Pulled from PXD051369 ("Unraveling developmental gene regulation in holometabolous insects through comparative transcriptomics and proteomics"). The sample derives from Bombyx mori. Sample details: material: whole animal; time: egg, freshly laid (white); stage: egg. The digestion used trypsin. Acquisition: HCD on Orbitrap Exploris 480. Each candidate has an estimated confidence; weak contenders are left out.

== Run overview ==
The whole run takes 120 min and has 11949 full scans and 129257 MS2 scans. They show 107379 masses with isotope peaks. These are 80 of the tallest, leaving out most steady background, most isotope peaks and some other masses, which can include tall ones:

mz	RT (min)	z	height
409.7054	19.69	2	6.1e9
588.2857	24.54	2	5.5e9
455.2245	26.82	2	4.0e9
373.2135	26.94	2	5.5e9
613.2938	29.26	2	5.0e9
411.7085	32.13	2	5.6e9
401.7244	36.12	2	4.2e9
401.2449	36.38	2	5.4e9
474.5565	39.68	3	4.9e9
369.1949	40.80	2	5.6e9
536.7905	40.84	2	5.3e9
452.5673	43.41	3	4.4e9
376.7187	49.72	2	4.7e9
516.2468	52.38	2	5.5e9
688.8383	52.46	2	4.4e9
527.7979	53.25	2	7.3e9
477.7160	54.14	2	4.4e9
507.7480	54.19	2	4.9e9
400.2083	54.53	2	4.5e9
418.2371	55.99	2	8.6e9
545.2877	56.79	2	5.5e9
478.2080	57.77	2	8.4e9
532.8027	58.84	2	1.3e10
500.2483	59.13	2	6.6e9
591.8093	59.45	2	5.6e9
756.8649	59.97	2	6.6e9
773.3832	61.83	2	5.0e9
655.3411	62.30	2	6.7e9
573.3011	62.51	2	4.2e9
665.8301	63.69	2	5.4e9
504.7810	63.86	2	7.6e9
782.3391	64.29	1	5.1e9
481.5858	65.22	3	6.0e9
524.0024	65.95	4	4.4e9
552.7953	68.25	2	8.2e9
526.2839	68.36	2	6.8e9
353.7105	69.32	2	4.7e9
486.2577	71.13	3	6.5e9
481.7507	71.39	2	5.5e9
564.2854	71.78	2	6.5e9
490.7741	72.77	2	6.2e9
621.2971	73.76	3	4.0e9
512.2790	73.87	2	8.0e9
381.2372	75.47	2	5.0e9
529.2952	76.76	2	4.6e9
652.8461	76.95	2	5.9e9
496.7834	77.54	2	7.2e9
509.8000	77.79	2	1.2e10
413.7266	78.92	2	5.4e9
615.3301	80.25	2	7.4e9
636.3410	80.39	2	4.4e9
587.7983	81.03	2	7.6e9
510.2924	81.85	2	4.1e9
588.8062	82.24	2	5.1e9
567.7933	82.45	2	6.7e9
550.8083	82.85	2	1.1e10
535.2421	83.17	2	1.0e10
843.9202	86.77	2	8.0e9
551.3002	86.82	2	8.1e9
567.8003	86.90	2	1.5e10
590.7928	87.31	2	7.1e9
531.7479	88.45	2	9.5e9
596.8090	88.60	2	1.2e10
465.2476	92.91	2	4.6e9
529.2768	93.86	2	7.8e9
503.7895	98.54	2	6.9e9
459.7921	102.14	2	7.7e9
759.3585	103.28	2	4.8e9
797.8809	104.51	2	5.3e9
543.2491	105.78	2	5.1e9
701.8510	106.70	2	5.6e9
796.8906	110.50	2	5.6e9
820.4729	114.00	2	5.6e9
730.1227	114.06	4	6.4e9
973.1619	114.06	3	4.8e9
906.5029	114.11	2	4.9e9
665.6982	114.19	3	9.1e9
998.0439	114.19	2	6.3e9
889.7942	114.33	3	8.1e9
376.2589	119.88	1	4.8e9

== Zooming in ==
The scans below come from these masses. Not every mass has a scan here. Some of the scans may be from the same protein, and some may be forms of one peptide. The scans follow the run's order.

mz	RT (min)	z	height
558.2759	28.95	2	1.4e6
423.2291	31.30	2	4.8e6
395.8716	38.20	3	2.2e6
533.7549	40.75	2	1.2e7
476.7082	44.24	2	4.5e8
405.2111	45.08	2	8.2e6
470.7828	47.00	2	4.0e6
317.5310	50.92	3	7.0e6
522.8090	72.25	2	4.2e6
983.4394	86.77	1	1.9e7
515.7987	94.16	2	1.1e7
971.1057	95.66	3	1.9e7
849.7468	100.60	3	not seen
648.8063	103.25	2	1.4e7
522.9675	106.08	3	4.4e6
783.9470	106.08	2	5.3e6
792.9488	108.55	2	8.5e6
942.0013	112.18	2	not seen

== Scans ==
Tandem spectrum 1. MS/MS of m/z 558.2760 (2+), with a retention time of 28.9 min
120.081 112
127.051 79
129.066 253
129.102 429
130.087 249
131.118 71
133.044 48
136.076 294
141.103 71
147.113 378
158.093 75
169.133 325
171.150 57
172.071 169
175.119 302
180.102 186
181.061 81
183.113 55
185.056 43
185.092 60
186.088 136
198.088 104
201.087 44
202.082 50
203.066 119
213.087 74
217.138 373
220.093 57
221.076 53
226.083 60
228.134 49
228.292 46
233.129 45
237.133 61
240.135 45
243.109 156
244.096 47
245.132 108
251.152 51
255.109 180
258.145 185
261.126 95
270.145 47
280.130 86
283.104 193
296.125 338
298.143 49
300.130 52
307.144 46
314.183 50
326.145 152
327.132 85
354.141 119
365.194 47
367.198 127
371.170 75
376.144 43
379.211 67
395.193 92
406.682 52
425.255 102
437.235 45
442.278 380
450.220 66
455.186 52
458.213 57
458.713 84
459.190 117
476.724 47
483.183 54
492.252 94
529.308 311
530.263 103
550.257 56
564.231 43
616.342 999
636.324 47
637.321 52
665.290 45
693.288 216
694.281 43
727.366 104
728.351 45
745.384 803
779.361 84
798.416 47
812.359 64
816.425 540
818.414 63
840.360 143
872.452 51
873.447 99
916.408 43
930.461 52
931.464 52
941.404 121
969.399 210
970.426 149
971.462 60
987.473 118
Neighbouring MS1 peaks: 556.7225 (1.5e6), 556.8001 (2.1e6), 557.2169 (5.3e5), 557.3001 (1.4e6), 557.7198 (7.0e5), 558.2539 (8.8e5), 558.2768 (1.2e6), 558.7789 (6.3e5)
Candidates: {"GAGNAESSPGIR": "99%"}
Matched peaks: 129.066 is b2, 158.093 is a3, 175.119 is y1, 186.088 is b3, 243.109 is internal-AGN, 283.104 is b4-NH3, 300.130 is b4, 354.141 is b5-NH3, 371.170 is b5, 425.255 is y4-NH3, 442.278 is y4, 483.183 is b6-NH3, 529.308 is y5, 616.342 is y6, 727.366 is y7-H2O, 728.351 is y7-NH3, 745.384 is y7, 798.416 is y8-H2O, 816.425 is y8, 930.461 is y9, 931.464 is y9 13C

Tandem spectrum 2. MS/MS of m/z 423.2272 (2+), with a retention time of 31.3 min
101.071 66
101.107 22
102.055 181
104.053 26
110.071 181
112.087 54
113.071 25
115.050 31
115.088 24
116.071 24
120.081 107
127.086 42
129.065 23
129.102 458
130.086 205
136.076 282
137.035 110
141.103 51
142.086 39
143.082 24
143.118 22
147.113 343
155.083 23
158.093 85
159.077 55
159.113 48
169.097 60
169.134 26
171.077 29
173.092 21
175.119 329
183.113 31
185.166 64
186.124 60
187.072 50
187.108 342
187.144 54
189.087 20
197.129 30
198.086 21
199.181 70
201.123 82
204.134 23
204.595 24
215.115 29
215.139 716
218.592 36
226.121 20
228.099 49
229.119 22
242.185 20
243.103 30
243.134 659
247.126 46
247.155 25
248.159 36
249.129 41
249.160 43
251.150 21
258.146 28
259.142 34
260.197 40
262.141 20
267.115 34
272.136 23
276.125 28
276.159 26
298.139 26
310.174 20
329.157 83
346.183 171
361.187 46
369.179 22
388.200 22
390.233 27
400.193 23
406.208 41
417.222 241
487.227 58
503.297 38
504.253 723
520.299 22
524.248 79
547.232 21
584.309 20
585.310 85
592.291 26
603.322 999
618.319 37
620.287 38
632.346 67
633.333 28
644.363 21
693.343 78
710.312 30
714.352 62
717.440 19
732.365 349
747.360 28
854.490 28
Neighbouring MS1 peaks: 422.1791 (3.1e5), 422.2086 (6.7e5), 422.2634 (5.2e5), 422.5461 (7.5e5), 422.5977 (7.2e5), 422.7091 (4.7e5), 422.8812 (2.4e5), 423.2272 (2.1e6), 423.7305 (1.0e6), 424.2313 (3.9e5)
Candidates: {"IEVSAGGGR": "99%"}
Matched peaks: 101.071 is internal-AG-CO, 102.055 is Imm-E, 112.087 is Imm-R-NH3, 115.050 is internal-GG, 129.065 is internal-AG, 158.093 is y1-NH3, 159.077 is internal-SA, 159.113 is internal-VS-CO, 169.097 is internal-VS-H2O, 175.119 is y1, 187.108 is internal-VS, 201.123 is internal-EV-CO, 215.115 is y2-NH3, 215.139 is a2, 229.119 is internal-EV, 243.134 is b2, 258.146 is internal-VSA, 272.136 is y3-NH3, 329.157 is y4-NH3, 346.183 is y4, 400.193 is y5-NH3, 417.222 is y5, 487.227 is y6-NH3, 504.253 is y6, 585.310 is y7-H2O, 603.322 is y7, 714.352 is y8-H2O, 732.365 is y8

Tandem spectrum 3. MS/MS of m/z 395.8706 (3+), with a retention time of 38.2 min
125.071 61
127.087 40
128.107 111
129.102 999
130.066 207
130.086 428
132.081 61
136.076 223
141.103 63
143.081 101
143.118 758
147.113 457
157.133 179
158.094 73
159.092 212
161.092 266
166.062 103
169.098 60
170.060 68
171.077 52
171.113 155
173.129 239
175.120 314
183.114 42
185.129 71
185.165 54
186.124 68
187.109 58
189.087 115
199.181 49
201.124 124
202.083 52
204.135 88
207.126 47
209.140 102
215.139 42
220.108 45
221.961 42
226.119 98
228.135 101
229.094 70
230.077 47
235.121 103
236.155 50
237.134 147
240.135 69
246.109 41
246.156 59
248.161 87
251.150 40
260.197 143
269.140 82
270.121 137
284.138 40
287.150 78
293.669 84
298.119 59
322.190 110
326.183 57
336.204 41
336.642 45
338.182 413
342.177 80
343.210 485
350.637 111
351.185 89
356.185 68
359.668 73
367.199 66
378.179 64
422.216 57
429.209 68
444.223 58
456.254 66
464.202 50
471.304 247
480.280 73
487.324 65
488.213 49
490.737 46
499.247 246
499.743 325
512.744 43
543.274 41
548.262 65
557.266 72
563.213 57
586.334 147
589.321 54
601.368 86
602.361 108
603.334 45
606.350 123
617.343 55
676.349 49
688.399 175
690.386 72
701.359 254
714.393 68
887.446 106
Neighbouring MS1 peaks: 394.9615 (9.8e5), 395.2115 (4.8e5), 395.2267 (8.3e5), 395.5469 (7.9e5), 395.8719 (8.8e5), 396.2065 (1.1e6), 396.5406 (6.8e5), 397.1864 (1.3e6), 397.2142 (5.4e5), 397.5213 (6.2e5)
Candidates: {"AVQWDDKPAR": "99%"}
Matched peaks: 143.118 is a2, 158.094 is y1-NH3, 159.092 is Imm-W, 171.113 is b2, 175.120 is y1, 236.155 is y4^2, 246.156 is y2, 293.669 is y5^2, 326.183 is y3-NH3, 342.177 is y6-H2O^2, 343.210 is y3, 351.185 is y6^2, 444.223 is y7^2, 471.304 is y4, 499.247 is y8-H2O^2, 499.743 is y8-NH3^2, 586.334 is y5, 701.359 is y6, 887.446 is y7

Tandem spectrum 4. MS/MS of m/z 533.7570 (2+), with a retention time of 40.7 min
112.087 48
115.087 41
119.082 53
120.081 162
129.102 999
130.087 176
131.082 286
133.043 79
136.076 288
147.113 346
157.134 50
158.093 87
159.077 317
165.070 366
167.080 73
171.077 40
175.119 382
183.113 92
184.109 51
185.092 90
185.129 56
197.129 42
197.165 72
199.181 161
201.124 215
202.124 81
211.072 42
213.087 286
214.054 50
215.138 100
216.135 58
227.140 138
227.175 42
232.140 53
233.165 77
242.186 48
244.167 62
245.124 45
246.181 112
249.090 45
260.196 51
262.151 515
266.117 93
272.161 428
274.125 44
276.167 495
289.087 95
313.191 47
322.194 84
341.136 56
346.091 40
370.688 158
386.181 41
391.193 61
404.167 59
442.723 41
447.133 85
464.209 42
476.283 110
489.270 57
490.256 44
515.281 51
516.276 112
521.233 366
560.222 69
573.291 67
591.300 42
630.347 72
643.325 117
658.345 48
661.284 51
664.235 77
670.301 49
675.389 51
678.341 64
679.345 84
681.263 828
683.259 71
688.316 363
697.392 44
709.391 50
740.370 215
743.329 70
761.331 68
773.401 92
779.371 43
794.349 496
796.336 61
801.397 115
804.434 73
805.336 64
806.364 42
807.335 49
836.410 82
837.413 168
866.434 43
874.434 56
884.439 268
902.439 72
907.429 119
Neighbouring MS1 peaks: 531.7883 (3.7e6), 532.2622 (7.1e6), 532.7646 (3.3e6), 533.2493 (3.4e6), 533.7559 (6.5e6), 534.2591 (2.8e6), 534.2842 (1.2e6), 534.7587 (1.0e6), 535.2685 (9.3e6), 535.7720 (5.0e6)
Candidates: {"SALLC[+57.0215]GSDSR with an M+1 precursor": "99%"}
Matched peaks: 112.087 is Imm-R-NH3, 131.082 is a2, 133.043 is Imm-C(cam), 158.093 is y1-NH3, 159.077 is b2, 175.119 is y1, 244.167 is a3, 245.124 is y2-NH3, 262.151 is y2, 272.161 is b3, 341.136 is y6^2, 464.209 is y4, 521.233 is y5, 664.235 is y6-NH3, 681.263 is y6, 794.349 is y7, 907.429 is y8

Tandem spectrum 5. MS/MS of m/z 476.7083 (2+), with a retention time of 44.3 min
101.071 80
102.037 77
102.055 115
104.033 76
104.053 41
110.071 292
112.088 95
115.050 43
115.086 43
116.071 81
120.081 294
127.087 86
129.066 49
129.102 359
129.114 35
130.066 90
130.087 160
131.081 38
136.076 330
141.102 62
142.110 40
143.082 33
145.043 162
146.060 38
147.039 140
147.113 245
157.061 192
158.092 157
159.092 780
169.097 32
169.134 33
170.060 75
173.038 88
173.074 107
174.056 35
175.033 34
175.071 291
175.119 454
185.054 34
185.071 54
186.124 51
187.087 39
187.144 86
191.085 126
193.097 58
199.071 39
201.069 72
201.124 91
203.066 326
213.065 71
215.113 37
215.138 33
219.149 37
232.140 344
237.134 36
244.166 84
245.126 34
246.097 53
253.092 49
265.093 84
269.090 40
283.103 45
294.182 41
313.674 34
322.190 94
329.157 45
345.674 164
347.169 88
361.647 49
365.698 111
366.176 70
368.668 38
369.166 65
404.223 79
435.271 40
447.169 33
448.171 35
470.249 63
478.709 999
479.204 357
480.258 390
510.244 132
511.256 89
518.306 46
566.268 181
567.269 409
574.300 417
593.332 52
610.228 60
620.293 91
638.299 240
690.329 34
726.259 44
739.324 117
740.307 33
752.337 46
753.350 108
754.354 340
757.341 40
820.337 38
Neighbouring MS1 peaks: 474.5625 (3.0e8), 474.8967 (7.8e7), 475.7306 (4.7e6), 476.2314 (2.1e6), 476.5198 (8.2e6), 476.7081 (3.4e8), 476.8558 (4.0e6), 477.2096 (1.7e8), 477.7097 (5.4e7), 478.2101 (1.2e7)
Candidates: unassigned

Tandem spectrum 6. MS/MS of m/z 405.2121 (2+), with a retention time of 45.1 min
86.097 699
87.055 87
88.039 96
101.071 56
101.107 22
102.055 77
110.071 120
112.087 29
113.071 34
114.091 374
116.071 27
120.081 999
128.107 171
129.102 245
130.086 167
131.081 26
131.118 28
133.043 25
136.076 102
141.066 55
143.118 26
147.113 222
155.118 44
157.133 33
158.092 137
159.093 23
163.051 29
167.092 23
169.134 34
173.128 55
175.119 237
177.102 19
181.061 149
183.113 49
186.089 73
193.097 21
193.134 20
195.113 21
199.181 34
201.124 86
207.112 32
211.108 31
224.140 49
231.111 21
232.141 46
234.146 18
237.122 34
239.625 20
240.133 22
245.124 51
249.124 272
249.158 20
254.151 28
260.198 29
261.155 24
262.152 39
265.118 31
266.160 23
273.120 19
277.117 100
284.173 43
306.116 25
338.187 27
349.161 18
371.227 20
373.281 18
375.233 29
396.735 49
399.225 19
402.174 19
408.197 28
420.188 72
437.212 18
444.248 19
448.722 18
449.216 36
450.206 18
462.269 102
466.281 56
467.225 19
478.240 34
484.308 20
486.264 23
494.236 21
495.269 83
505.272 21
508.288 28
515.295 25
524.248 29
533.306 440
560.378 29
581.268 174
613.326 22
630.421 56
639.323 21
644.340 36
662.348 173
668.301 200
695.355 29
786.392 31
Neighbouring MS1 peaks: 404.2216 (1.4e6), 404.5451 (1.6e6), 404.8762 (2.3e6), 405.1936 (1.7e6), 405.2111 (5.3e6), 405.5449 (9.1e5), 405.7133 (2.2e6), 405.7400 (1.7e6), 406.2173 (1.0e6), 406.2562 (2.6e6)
Candidates: {"FEASLSR": "99%"}
Matched peaks: 86.097 is Imm-L/I, 102.055 is Imm-E, 112.087 is Imm-R-NH3, 120.081 is Imm-F, 158.092 is y1-NH3, 173.128 is internal-SL-CO, 175.119 is y1, 183.113 is internal-SL-H2O, 201.124 is internal-SL, 245.124 is y2-NH3, 249.124 is a2, 262.152 is y2, 277.117 is b2, 375.233 is y3, 462.269 is y4, 515.295 is y5-H2O, 533.306 is y5, 644.340 is y6-H2O, 662.348 is y6

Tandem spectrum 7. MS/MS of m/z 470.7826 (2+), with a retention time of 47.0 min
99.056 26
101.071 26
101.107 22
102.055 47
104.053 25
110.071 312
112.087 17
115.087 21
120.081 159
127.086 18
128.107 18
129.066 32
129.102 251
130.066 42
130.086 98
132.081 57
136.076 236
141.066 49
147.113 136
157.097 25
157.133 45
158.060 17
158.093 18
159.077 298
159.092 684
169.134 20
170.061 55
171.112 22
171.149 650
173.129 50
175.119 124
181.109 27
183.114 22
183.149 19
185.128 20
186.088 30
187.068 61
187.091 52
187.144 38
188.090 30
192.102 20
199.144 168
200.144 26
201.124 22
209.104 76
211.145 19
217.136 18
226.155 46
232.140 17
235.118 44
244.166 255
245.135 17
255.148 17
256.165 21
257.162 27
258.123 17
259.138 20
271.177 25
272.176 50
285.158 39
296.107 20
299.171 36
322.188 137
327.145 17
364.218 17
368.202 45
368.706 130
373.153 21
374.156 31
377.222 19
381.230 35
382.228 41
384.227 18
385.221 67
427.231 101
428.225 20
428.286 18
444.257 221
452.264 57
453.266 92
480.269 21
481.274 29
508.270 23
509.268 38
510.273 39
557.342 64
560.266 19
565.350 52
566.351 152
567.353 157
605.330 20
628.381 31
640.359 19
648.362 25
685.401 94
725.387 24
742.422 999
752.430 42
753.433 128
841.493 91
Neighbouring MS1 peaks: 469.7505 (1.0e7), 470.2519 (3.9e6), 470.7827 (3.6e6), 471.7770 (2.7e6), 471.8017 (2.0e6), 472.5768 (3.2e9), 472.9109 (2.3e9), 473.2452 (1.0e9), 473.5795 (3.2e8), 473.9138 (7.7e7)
Candidates: {"VVGGALPATR": "99%"}
Matched peaks: 112.087 is Imm-R-NH3, 158.093 is y1-NH3, 171.149 is a2, 175.119 is y1, 186.088 is internal-GGA, 199.144 is b2, 256.165 is b3, 259.138 is y2-NH3, 285.158 is internal-VGGA, 299.171 is internal-GGAL, 384.227 is b5, 427.231 is y4-NH3, 444.257 is y4, 557.342 is y5, 628.381 is y6, 685.401 is y7, 742.422 is y8, 841.493 is y9

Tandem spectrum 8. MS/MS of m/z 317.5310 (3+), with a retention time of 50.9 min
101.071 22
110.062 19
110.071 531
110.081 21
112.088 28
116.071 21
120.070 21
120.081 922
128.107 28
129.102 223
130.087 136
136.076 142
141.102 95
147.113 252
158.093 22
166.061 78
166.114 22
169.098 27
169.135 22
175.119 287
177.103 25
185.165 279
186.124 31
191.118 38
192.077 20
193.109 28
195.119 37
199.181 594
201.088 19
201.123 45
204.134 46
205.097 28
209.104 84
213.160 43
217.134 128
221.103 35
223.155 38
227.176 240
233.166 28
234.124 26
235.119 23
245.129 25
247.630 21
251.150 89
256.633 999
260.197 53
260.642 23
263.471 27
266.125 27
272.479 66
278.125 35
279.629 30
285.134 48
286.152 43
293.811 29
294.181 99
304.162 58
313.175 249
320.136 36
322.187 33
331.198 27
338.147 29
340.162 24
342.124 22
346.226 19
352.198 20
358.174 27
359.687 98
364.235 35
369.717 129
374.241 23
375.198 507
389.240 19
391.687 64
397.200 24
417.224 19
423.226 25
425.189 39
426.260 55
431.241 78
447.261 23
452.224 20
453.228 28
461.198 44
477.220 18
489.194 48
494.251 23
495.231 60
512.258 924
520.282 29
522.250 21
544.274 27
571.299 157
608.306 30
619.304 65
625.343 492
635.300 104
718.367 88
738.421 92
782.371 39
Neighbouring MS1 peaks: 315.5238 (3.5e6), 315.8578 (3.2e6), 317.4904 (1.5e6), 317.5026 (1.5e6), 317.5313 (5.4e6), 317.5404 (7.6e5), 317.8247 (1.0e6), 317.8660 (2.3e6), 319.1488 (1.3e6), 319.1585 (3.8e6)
Candidates: {"VLLIHAER": "99%"}
Matched peaks: 110.071 is Imm-H, 112.088 is Imm-R-NH3, 158.093 is y1-NH3, 175.119 is y1, 185.165 is a2, 199.181 is internal-LL-CO, 201.088 is internal-AE, 209.104 is internal-HA, 213.160 is b2, 223.155 is internal-IH-CO, 227.176 is internal-LL, 247.630 is y4-H2O^2, 251.150 is internal-IH, 256.633 is y4^2, 286.152 is y2-H2O, 304.162 is y2, 313.175 is y5^2, 320.136 is internal-HAE-H2O, 322.187 is internal-IHA, 338.147 is internal-HAE, 358.174 is y3-NH3, 364.235 is internal-LIH, 369.717 is y6^2, 375.198 is y3, 426.260 is y7^2, 494.251 is y4-H2O, 495.231 is y4-NH3, 512.258 is y4, 625.343 is y5, 738.421 is y6

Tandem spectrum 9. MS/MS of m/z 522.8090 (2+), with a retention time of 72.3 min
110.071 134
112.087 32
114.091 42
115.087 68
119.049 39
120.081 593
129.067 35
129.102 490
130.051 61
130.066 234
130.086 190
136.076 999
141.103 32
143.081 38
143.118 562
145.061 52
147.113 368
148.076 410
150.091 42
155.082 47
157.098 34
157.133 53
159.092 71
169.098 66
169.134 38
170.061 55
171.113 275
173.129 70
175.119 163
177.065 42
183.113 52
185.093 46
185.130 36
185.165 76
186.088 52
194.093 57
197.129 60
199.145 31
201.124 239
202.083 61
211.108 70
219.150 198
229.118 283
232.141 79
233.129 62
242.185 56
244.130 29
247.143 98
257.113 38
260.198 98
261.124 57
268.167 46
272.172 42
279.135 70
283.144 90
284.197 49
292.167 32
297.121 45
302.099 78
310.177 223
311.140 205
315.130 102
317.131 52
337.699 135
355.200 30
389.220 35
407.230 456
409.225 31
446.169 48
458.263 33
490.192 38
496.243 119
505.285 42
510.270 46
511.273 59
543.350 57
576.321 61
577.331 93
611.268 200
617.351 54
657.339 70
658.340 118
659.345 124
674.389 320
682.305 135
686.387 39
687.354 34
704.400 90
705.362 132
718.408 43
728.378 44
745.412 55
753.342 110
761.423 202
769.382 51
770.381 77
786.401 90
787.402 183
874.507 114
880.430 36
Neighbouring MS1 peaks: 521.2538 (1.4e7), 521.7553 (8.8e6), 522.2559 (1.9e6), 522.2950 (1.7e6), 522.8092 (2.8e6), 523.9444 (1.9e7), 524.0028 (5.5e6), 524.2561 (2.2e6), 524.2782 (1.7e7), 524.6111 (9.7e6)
Candidates: {"AVISPGLPYK": "99%"}
Matched peaks: 129.102 is y1-H2O, 130.086 is y1-NH3, 136.076 is Imm-Y, 143.118 is a2, 147.113 is y1, 171.113 is b2, 268.167 is internal-PGL, 284.197 is b3, 292.167 is y2-H2O, 310.177 is y2, 337.699 is y6^2, 355.200 is internal-ISPG, 389.220 is y3-H2O, 407.230 is y3, 577.331 is y5, 674.389 is y6, 761.423 is y7, 874.507 is y8

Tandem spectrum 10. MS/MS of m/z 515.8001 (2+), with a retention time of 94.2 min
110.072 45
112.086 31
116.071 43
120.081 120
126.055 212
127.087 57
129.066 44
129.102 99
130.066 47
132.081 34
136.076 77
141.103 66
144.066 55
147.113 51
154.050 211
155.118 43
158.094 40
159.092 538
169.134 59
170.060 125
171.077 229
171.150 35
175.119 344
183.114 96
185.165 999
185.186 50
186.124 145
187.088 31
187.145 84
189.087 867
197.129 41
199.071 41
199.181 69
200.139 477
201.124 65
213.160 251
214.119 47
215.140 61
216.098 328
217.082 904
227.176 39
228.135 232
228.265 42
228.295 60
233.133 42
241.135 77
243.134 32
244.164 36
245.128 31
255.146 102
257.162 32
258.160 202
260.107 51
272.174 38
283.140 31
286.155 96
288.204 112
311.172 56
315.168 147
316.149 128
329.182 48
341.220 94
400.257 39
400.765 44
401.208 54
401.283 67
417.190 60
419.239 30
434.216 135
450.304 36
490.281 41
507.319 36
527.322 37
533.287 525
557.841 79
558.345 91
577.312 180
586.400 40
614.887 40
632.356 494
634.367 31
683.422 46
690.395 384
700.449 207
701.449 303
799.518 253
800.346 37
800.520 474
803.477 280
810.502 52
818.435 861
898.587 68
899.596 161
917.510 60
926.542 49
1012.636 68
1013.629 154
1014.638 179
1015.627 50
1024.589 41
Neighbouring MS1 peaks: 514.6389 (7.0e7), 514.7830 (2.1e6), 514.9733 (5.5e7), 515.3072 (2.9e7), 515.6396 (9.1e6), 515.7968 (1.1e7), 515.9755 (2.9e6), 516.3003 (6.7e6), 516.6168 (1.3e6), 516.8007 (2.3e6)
Candidates: {"LVWVVC[+57.0215]VR": "90%"}
Matched peaks: 112.086 is Imm-R-NH3, 158.094 is y1-NH3, 159.092 is Imm-W, 175.119 is y1, 185.165 is a2, 213.160 is b2, 257.162 is y2-NH3, 401.208 is y6-NH3^2, 417.190 is y3-NH3, 434.216 is y3, 533.287 is y4, 632.356 is y5, 818.435 is y6, 917.510 is y7

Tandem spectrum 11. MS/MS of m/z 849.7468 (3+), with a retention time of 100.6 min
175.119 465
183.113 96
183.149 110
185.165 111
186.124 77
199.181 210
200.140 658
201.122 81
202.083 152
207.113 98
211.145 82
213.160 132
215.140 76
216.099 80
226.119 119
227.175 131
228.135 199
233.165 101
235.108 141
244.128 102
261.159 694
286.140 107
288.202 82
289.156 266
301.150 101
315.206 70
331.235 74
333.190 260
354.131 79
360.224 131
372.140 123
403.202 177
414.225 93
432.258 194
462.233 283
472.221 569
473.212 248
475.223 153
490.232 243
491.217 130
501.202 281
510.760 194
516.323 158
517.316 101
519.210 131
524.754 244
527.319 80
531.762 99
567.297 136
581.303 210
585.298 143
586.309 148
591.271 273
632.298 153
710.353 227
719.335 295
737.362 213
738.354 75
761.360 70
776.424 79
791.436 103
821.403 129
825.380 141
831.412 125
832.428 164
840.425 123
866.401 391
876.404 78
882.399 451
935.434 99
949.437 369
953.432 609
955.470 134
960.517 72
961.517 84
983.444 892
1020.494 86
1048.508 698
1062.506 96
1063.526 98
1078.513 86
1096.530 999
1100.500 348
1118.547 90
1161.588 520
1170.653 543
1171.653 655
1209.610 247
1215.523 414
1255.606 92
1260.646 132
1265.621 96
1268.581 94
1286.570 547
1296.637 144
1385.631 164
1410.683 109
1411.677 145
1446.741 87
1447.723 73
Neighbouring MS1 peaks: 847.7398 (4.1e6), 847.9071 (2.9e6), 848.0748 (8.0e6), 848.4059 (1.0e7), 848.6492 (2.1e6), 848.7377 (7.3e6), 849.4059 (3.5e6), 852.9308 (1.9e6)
Candidates: {"VGLGGEHSPDVLVADFSFQEEGTR with an M+1 precursor": "99%"}
Matched peaks: 175.119 is y1, 228.135 is internal-GLG, 286.140 is internal-VAD, 333.190 is y3, 462.233 is y4, 475.223 is b10^2, 524.754 is b11^2, 581.303 is b12^2, 591.271 is y5, 719.335 is y6, 737.362 is b8, 866.401 is y7, 935.434 is y8-H2O, 949.437 is b10, 953.432 is y8, 1048.508 is b11, 1100.500 is y9, 1161.588 is b12, 1215.523 is y10, 1260.646 is b13, 1286.570 is y11, 1385.631 is y12, 1446.741 is b15

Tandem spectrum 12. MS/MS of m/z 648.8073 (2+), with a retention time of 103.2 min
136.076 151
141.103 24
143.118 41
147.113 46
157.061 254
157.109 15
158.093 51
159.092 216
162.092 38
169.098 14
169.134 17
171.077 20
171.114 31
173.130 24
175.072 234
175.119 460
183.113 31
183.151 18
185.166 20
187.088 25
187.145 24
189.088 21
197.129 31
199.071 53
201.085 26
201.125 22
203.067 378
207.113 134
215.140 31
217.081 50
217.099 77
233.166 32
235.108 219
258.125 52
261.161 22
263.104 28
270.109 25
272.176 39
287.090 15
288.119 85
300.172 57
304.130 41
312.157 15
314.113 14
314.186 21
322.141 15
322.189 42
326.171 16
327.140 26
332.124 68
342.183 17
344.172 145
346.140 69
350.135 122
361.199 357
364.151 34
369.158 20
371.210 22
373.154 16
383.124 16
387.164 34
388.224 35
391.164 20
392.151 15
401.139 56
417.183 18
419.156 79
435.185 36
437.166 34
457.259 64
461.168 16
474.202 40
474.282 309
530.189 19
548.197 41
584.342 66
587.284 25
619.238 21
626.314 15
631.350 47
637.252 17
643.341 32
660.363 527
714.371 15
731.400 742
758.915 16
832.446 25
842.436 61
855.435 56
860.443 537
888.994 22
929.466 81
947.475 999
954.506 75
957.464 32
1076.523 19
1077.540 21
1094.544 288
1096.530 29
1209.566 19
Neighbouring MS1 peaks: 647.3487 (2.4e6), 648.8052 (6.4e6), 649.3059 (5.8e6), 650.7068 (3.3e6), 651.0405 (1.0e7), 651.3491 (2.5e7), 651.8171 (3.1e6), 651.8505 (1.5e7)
Candidates: {"SDFSEAWLWR": "99%"}
Matched peaks: 157.109 is y1-H2O, 158.093 is y1-NH3, 159.092 is Imm-W, 175.072 is a2, 175.119 is y1, 189.088 is internal-SE-CO, 199.071 is internal-SE-H2O, 201.085 is internal-EA, 203.067 is b2, 207.113 is internal-FS-CO, 217.081 is internal-SE, 217.099 is internal-FS-H2O, 235.108 is internal-FS, 258.125 is internal-AW, 263.104 is internal-DF, 270.109 is internal-SEA-H2O, 272.176 is internal-WL-CO, 288.119 is internal-SEA, 300.172 is internal-WL, 322.141 is a3, 332.124 is b3-H2O, 344.172 is y2-NH3, 346.140 is internal-FSE-H2O, 350.135 is b3, 361.199 is y2, 364.151 is internal-FSE, 369.158 is internal-EAW-H2O, 371.210 is internal-AWL, 387.164 is internal-EAW, 419.156 is b4-H2O, 435.185 is internal-FSEA, 437.166 is b4, 457.259 is y3-NH3, 474.202 is internal-SEAW, 474.282 is y3, 548.197 is b5-H2O, 619.238 is b6-H2O, 637.252 is b6, 643.341 is y4-NH3, 660.363 is y4, 714.371 is y5-NH3, 731.400 is y5, 842.436 is y6-H2O, 860.443 is y6, 929.466 is y7-H2O, 947.475 is y7, 1094.544 is y8, 1209.566 is y9

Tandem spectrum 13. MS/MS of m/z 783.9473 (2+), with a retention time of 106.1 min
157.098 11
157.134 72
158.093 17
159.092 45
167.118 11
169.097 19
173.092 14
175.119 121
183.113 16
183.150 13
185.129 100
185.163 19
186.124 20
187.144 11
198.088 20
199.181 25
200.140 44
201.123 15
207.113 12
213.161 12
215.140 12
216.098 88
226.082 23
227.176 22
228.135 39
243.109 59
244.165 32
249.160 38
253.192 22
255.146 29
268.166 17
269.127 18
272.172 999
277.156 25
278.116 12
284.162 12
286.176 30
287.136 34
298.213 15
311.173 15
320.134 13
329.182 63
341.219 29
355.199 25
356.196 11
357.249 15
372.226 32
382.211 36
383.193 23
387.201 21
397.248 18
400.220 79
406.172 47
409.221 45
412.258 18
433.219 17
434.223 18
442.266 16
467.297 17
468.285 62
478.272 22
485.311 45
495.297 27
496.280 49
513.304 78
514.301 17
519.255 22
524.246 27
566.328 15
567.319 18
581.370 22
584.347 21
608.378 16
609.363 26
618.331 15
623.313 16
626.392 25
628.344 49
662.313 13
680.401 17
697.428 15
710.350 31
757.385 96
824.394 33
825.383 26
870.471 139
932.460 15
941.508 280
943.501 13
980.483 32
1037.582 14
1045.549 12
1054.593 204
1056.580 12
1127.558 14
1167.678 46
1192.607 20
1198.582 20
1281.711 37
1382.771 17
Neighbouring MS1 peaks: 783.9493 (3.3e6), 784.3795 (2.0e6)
Candidates: {"LATNLLALEQLDPR": "99%"}
Matched peaks: 157.134 is a2, 158.093 is y1-NH3, 167.118 is b2-H2O, 173.092 is internal-AT, 175.119 is y1, 185.129 is b2, 198.088 is internal-TN-H2O, 199.181 is internal-LL-CO, 200.140 is internal-NL-CO, 216.098 is internal-TN, 227.176 is internal-LL, 228.135 is internal-NL, 255.146 is y2-NH3, 268.166 is b3-H2O, 269.127 is internal-ATN-H2O, 272.172 is y2, 286.176 is b3, 287.136 is internal-ATN, 298.213 is internal-LLA, 311.173 is internal-TNL-H2O, 329.182 is internal-TNL, 341.219 is internal-NLL, 372.226 is a4, 382.211 is b4-H2O, 383.193 is b4-NH3, 387.201 is y3, 400.220 is b4, 412.258 is internal-NLLA, 442.266 is internal-TNLL, 485.311 is a5, 495.297 is b5-H2O, 496.280 is b5-NH3, 513.304 is b5, 584.347 is y10^2, 608.378 is b6-H2O, 609.363 is b6-NH3, 626.392 is b6, 628.344 is y5, 680.401 is b7-NH3, 697.428 is b7, 757.385 is y6, 870.471 is y7, 941.508 is y8, 1054.593 is y9, 1167.678 is y10, 1281.711 is y11, 1382.771 is y12

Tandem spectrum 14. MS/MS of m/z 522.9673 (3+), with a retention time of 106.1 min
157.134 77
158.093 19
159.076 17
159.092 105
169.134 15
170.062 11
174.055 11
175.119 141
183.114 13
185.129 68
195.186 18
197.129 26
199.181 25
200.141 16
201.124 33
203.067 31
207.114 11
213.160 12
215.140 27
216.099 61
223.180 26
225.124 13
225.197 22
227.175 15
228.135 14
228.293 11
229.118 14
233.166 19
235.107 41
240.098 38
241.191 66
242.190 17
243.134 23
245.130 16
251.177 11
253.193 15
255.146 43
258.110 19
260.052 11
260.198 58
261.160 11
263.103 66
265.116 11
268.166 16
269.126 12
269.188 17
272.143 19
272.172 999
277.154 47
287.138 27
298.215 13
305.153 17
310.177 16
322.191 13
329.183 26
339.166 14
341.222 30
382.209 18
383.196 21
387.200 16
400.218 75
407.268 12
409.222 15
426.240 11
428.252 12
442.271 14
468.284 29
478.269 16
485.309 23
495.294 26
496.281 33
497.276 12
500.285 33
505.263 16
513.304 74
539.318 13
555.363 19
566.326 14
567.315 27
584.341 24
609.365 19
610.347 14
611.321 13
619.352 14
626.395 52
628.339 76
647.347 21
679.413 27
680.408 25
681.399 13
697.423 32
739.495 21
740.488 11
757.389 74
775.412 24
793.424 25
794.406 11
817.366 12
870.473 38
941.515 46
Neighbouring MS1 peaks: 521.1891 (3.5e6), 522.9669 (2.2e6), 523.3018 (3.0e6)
Same neutral mass as scan 13, at another charge and at about the same time. Recurring here: that scan's y1, y2, y3, y5, y6, y7, y8 and y10^2.
Candidates: {"LATNLLALEQLDPR": "99%"}
Matched peaks: 157.134 is a2, 158.093 is y1-NH3, 175.119 is y1, 185.129 is b2, 199.181 is internal-LL-CO, 200.141 is internal-NL-CO, 201.124 is internal-LD-CO, 215.140 is internal-LE-CO, 216.099 is internal-TN, 225.124 is internal-LE-H2O, 227.175 is internal-LL, 228.135 is internal-NL, 229.118 is internal-LD, 240.098 is internal-EQ-H2O, 243.134 is internal-LE, 255.146 is y2-NH3, 258.110 is internal-EQ, 268.166 is b3-H2O, 269.126 is internal-ATN-H2O, 272.172 is y2, 287.138 is internal-ATN, 298.215 is internal-LLA, 329.183 is internal-TNL, 341.222 is internal-NLL, 382.209 is b4-H2O, 383.196 is b4-NH3, 387.200 is y3, 400.218 is b4, 485.309 is a5, 495.294 is b5-H2O, 496.281 is b5-NH3, 500.285 is y4, 513.304 is b5, 584.341 is y10^2, 609.365 is b6-NH3, 611.321 is y5-NH3, 626.395 is b6, 628.339 is y5, 679.413 is b7-H2O, 680.408 is b7-NH3, 697.423 is b7, 757.389 is y6, 870.473 is y7, 941.515 is y8

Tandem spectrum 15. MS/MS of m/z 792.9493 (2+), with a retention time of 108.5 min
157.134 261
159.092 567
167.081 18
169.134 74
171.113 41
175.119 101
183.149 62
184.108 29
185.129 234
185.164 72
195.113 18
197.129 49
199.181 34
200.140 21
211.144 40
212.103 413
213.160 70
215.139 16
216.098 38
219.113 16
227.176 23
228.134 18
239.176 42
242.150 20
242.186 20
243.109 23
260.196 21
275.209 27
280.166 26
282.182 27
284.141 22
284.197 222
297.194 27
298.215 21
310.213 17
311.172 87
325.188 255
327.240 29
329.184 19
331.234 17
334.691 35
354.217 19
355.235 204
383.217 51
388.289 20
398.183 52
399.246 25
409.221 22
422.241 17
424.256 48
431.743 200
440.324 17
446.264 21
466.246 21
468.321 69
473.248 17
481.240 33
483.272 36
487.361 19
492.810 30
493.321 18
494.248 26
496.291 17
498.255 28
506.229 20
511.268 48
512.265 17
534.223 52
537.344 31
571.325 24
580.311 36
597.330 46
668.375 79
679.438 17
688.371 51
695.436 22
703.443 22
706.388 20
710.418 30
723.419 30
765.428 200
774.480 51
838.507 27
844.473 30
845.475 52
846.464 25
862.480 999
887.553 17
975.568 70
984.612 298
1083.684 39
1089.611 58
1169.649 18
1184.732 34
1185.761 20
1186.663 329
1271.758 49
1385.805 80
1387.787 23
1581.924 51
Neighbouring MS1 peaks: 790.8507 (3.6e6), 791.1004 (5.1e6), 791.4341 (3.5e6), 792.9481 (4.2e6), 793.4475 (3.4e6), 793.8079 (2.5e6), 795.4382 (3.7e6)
Candidates: {"VLWPNLPPPPALDR": "99%"}
Matched peaks: 159.092 is Imm-W, 175.119 is y1, 183.149 is internal-LP-CO, 184.108 is internal-PN-CO, 185.164 is a2, 195.113 is internal-PP, 200.140 is internal-NL-CO, 211.144 is internal-LP, 212.103 is internal-PN, 213.160 is b2, 228.134 is internal-NL, 282.182 is internal-PAL, 284.141 is internal-WP, 325.188 is internal-PNL, 383.217 is y7^2, 398.183 is internal-WPN, 422.241 is internal-PNLP, 431.743 is y8^2, 496.291 is b4, 511.268 is internal-LWPN, 571.325 is y5, 668.375 is y6, 706.388 is b6-NH3, 723.419 is b6, 765.428 is y7, 844.473 is y8-H2O, 862.480 is y8, 975.568 is y9, 1089.611 is y10, 1186.663 is y11
Likely also present: AIVAIITNPVNSTVPIASEVLKK, charge 3, m/z 793.14; its peaks: 185.129 is b2, 275.209 is y2, 284.197 is b3, 355.235 is b4, 468.321 is b5, 487.361 is y4, 774.480 is y7, 887.553 is y8, 984.612 is y9, 1083.684 is y10, 1184.732 is y11, 1271.758 is y12, 1385.805 is y13, 1581.924 is y15

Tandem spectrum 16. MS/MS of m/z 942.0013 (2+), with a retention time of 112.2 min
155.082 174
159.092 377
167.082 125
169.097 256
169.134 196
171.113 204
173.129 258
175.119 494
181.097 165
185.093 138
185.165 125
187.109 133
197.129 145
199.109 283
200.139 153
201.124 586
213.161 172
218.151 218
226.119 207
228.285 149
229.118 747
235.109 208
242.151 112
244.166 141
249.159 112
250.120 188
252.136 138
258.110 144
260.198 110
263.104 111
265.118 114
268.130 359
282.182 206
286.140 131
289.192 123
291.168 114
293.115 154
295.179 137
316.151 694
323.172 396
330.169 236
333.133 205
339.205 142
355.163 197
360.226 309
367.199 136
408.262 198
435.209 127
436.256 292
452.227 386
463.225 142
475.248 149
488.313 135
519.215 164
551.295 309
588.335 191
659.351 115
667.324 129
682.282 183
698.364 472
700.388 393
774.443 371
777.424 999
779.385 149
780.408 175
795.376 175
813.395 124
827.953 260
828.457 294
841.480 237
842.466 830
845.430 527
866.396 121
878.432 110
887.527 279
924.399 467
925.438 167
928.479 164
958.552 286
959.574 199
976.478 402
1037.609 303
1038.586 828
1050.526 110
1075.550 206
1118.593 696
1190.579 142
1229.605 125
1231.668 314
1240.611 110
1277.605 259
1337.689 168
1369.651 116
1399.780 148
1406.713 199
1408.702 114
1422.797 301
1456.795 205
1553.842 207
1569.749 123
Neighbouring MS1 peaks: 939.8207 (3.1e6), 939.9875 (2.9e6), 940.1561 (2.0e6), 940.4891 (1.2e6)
Candidates: {"VETPGPALC[+57.0215]ALSVLDAAAK": "99%"}
Matched peaks: 200.139 is y2-H2O, 201.124 is a2, 218.151 is y2, 226.119 is internal-GPA, 229.118 is b2, 252.136 is internal-PGP, 258.110 is internal-DAA, 282.182 is internal-PAL, 289.192 is y3, 323.172 is internal-PGPA, 330.169 is b3, 339.205 is internal-GPAL, 360.226 is y4, 436.256 is internal-PGPAL, 475.248 is y5, 588.335 is y6, 700.388 is y14^2, 774.443 is y8, 777.424 is y16^2, 827.953 is y17^2, 828.457 is y17^2 13C, 887.527 is y9, 925.438 is b9, 958.552 is y10, 1118.593 is y11, 1231.668 is y12, 1399.780 is y14, 1456.795 is y15, 1553.842 is y16

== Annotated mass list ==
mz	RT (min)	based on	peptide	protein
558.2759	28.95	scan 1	GAGNAESSPGIR	Uncharacterized protein (A0A8R2R075)
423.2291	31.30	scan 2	IEVSAGGGR	Uncharacterized protein (A0A8R2R075)
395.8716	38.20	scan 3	AVQWDDKPAR	Uncharacterized protein (A0A8R2R075)
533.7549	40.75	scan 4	SALLC[+57.0215]GSDSR with an M+1 precursor	Uncharacterized protein (A0A8R2R075)
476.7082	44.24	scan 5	unlabelled	-
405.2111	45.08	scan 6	FEASLSR	Uncharacterized protein (A0A8R2R075)
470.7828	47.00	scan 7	VVGGALPATR	Uncharacterized protein (A0A8R2R075)
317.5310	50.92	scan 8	VLLIHAER	Uncharacterized protein (A0A8R2R075)
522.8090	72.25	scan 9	AVISPGLPYK	Uncharacterized protein (A0A8R2R075)
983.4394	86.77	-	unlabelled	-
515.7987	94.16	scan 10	LVWVVC[+57.0215]VR	Uncharacterized protein (A0A8R2R075)
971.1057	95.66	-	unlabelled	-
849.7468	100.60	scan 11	VGLGGEHSPDVLVADFSFQEEGTR with an M+1 precursor	Uncharacterized protein (A0A8R2R075)
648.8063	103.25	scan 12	SDFSEAWLWR	Uncharacterized protein (A0A8R2R075)
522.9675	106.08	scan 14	LATNLLALEQLDPR	Uncharacterized protein (A0A8R2R075)
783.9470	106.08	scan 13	LATNLLALEQLDPR	Uncharacterized protein (A0A8R2R075)
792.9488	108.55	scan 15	VLWPNLPPPPALDR	Uncharacterized protein (A0A8R2R075)
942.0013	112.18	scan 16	VETPGPALC[+57.0215]ALSVLDAAAK	Uncharacterized protein (A0A8R2R075)

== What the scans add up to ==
- Scans 1, 2, 3, 4, 6, 7, 8, 9, 10, 11, 12, 13, 14, 15 and 16: 14 peptides of Uncharacterized protein (A0A8R2R075). These scans cover residues 169-176, 291-298, 315-326, 347-370, 396-405, 410-419, 461-467, 693-711, 774-783, 803-812, 977-986, 1043-1056, 1112-1125 and 1479-1487 of its 1771 residues.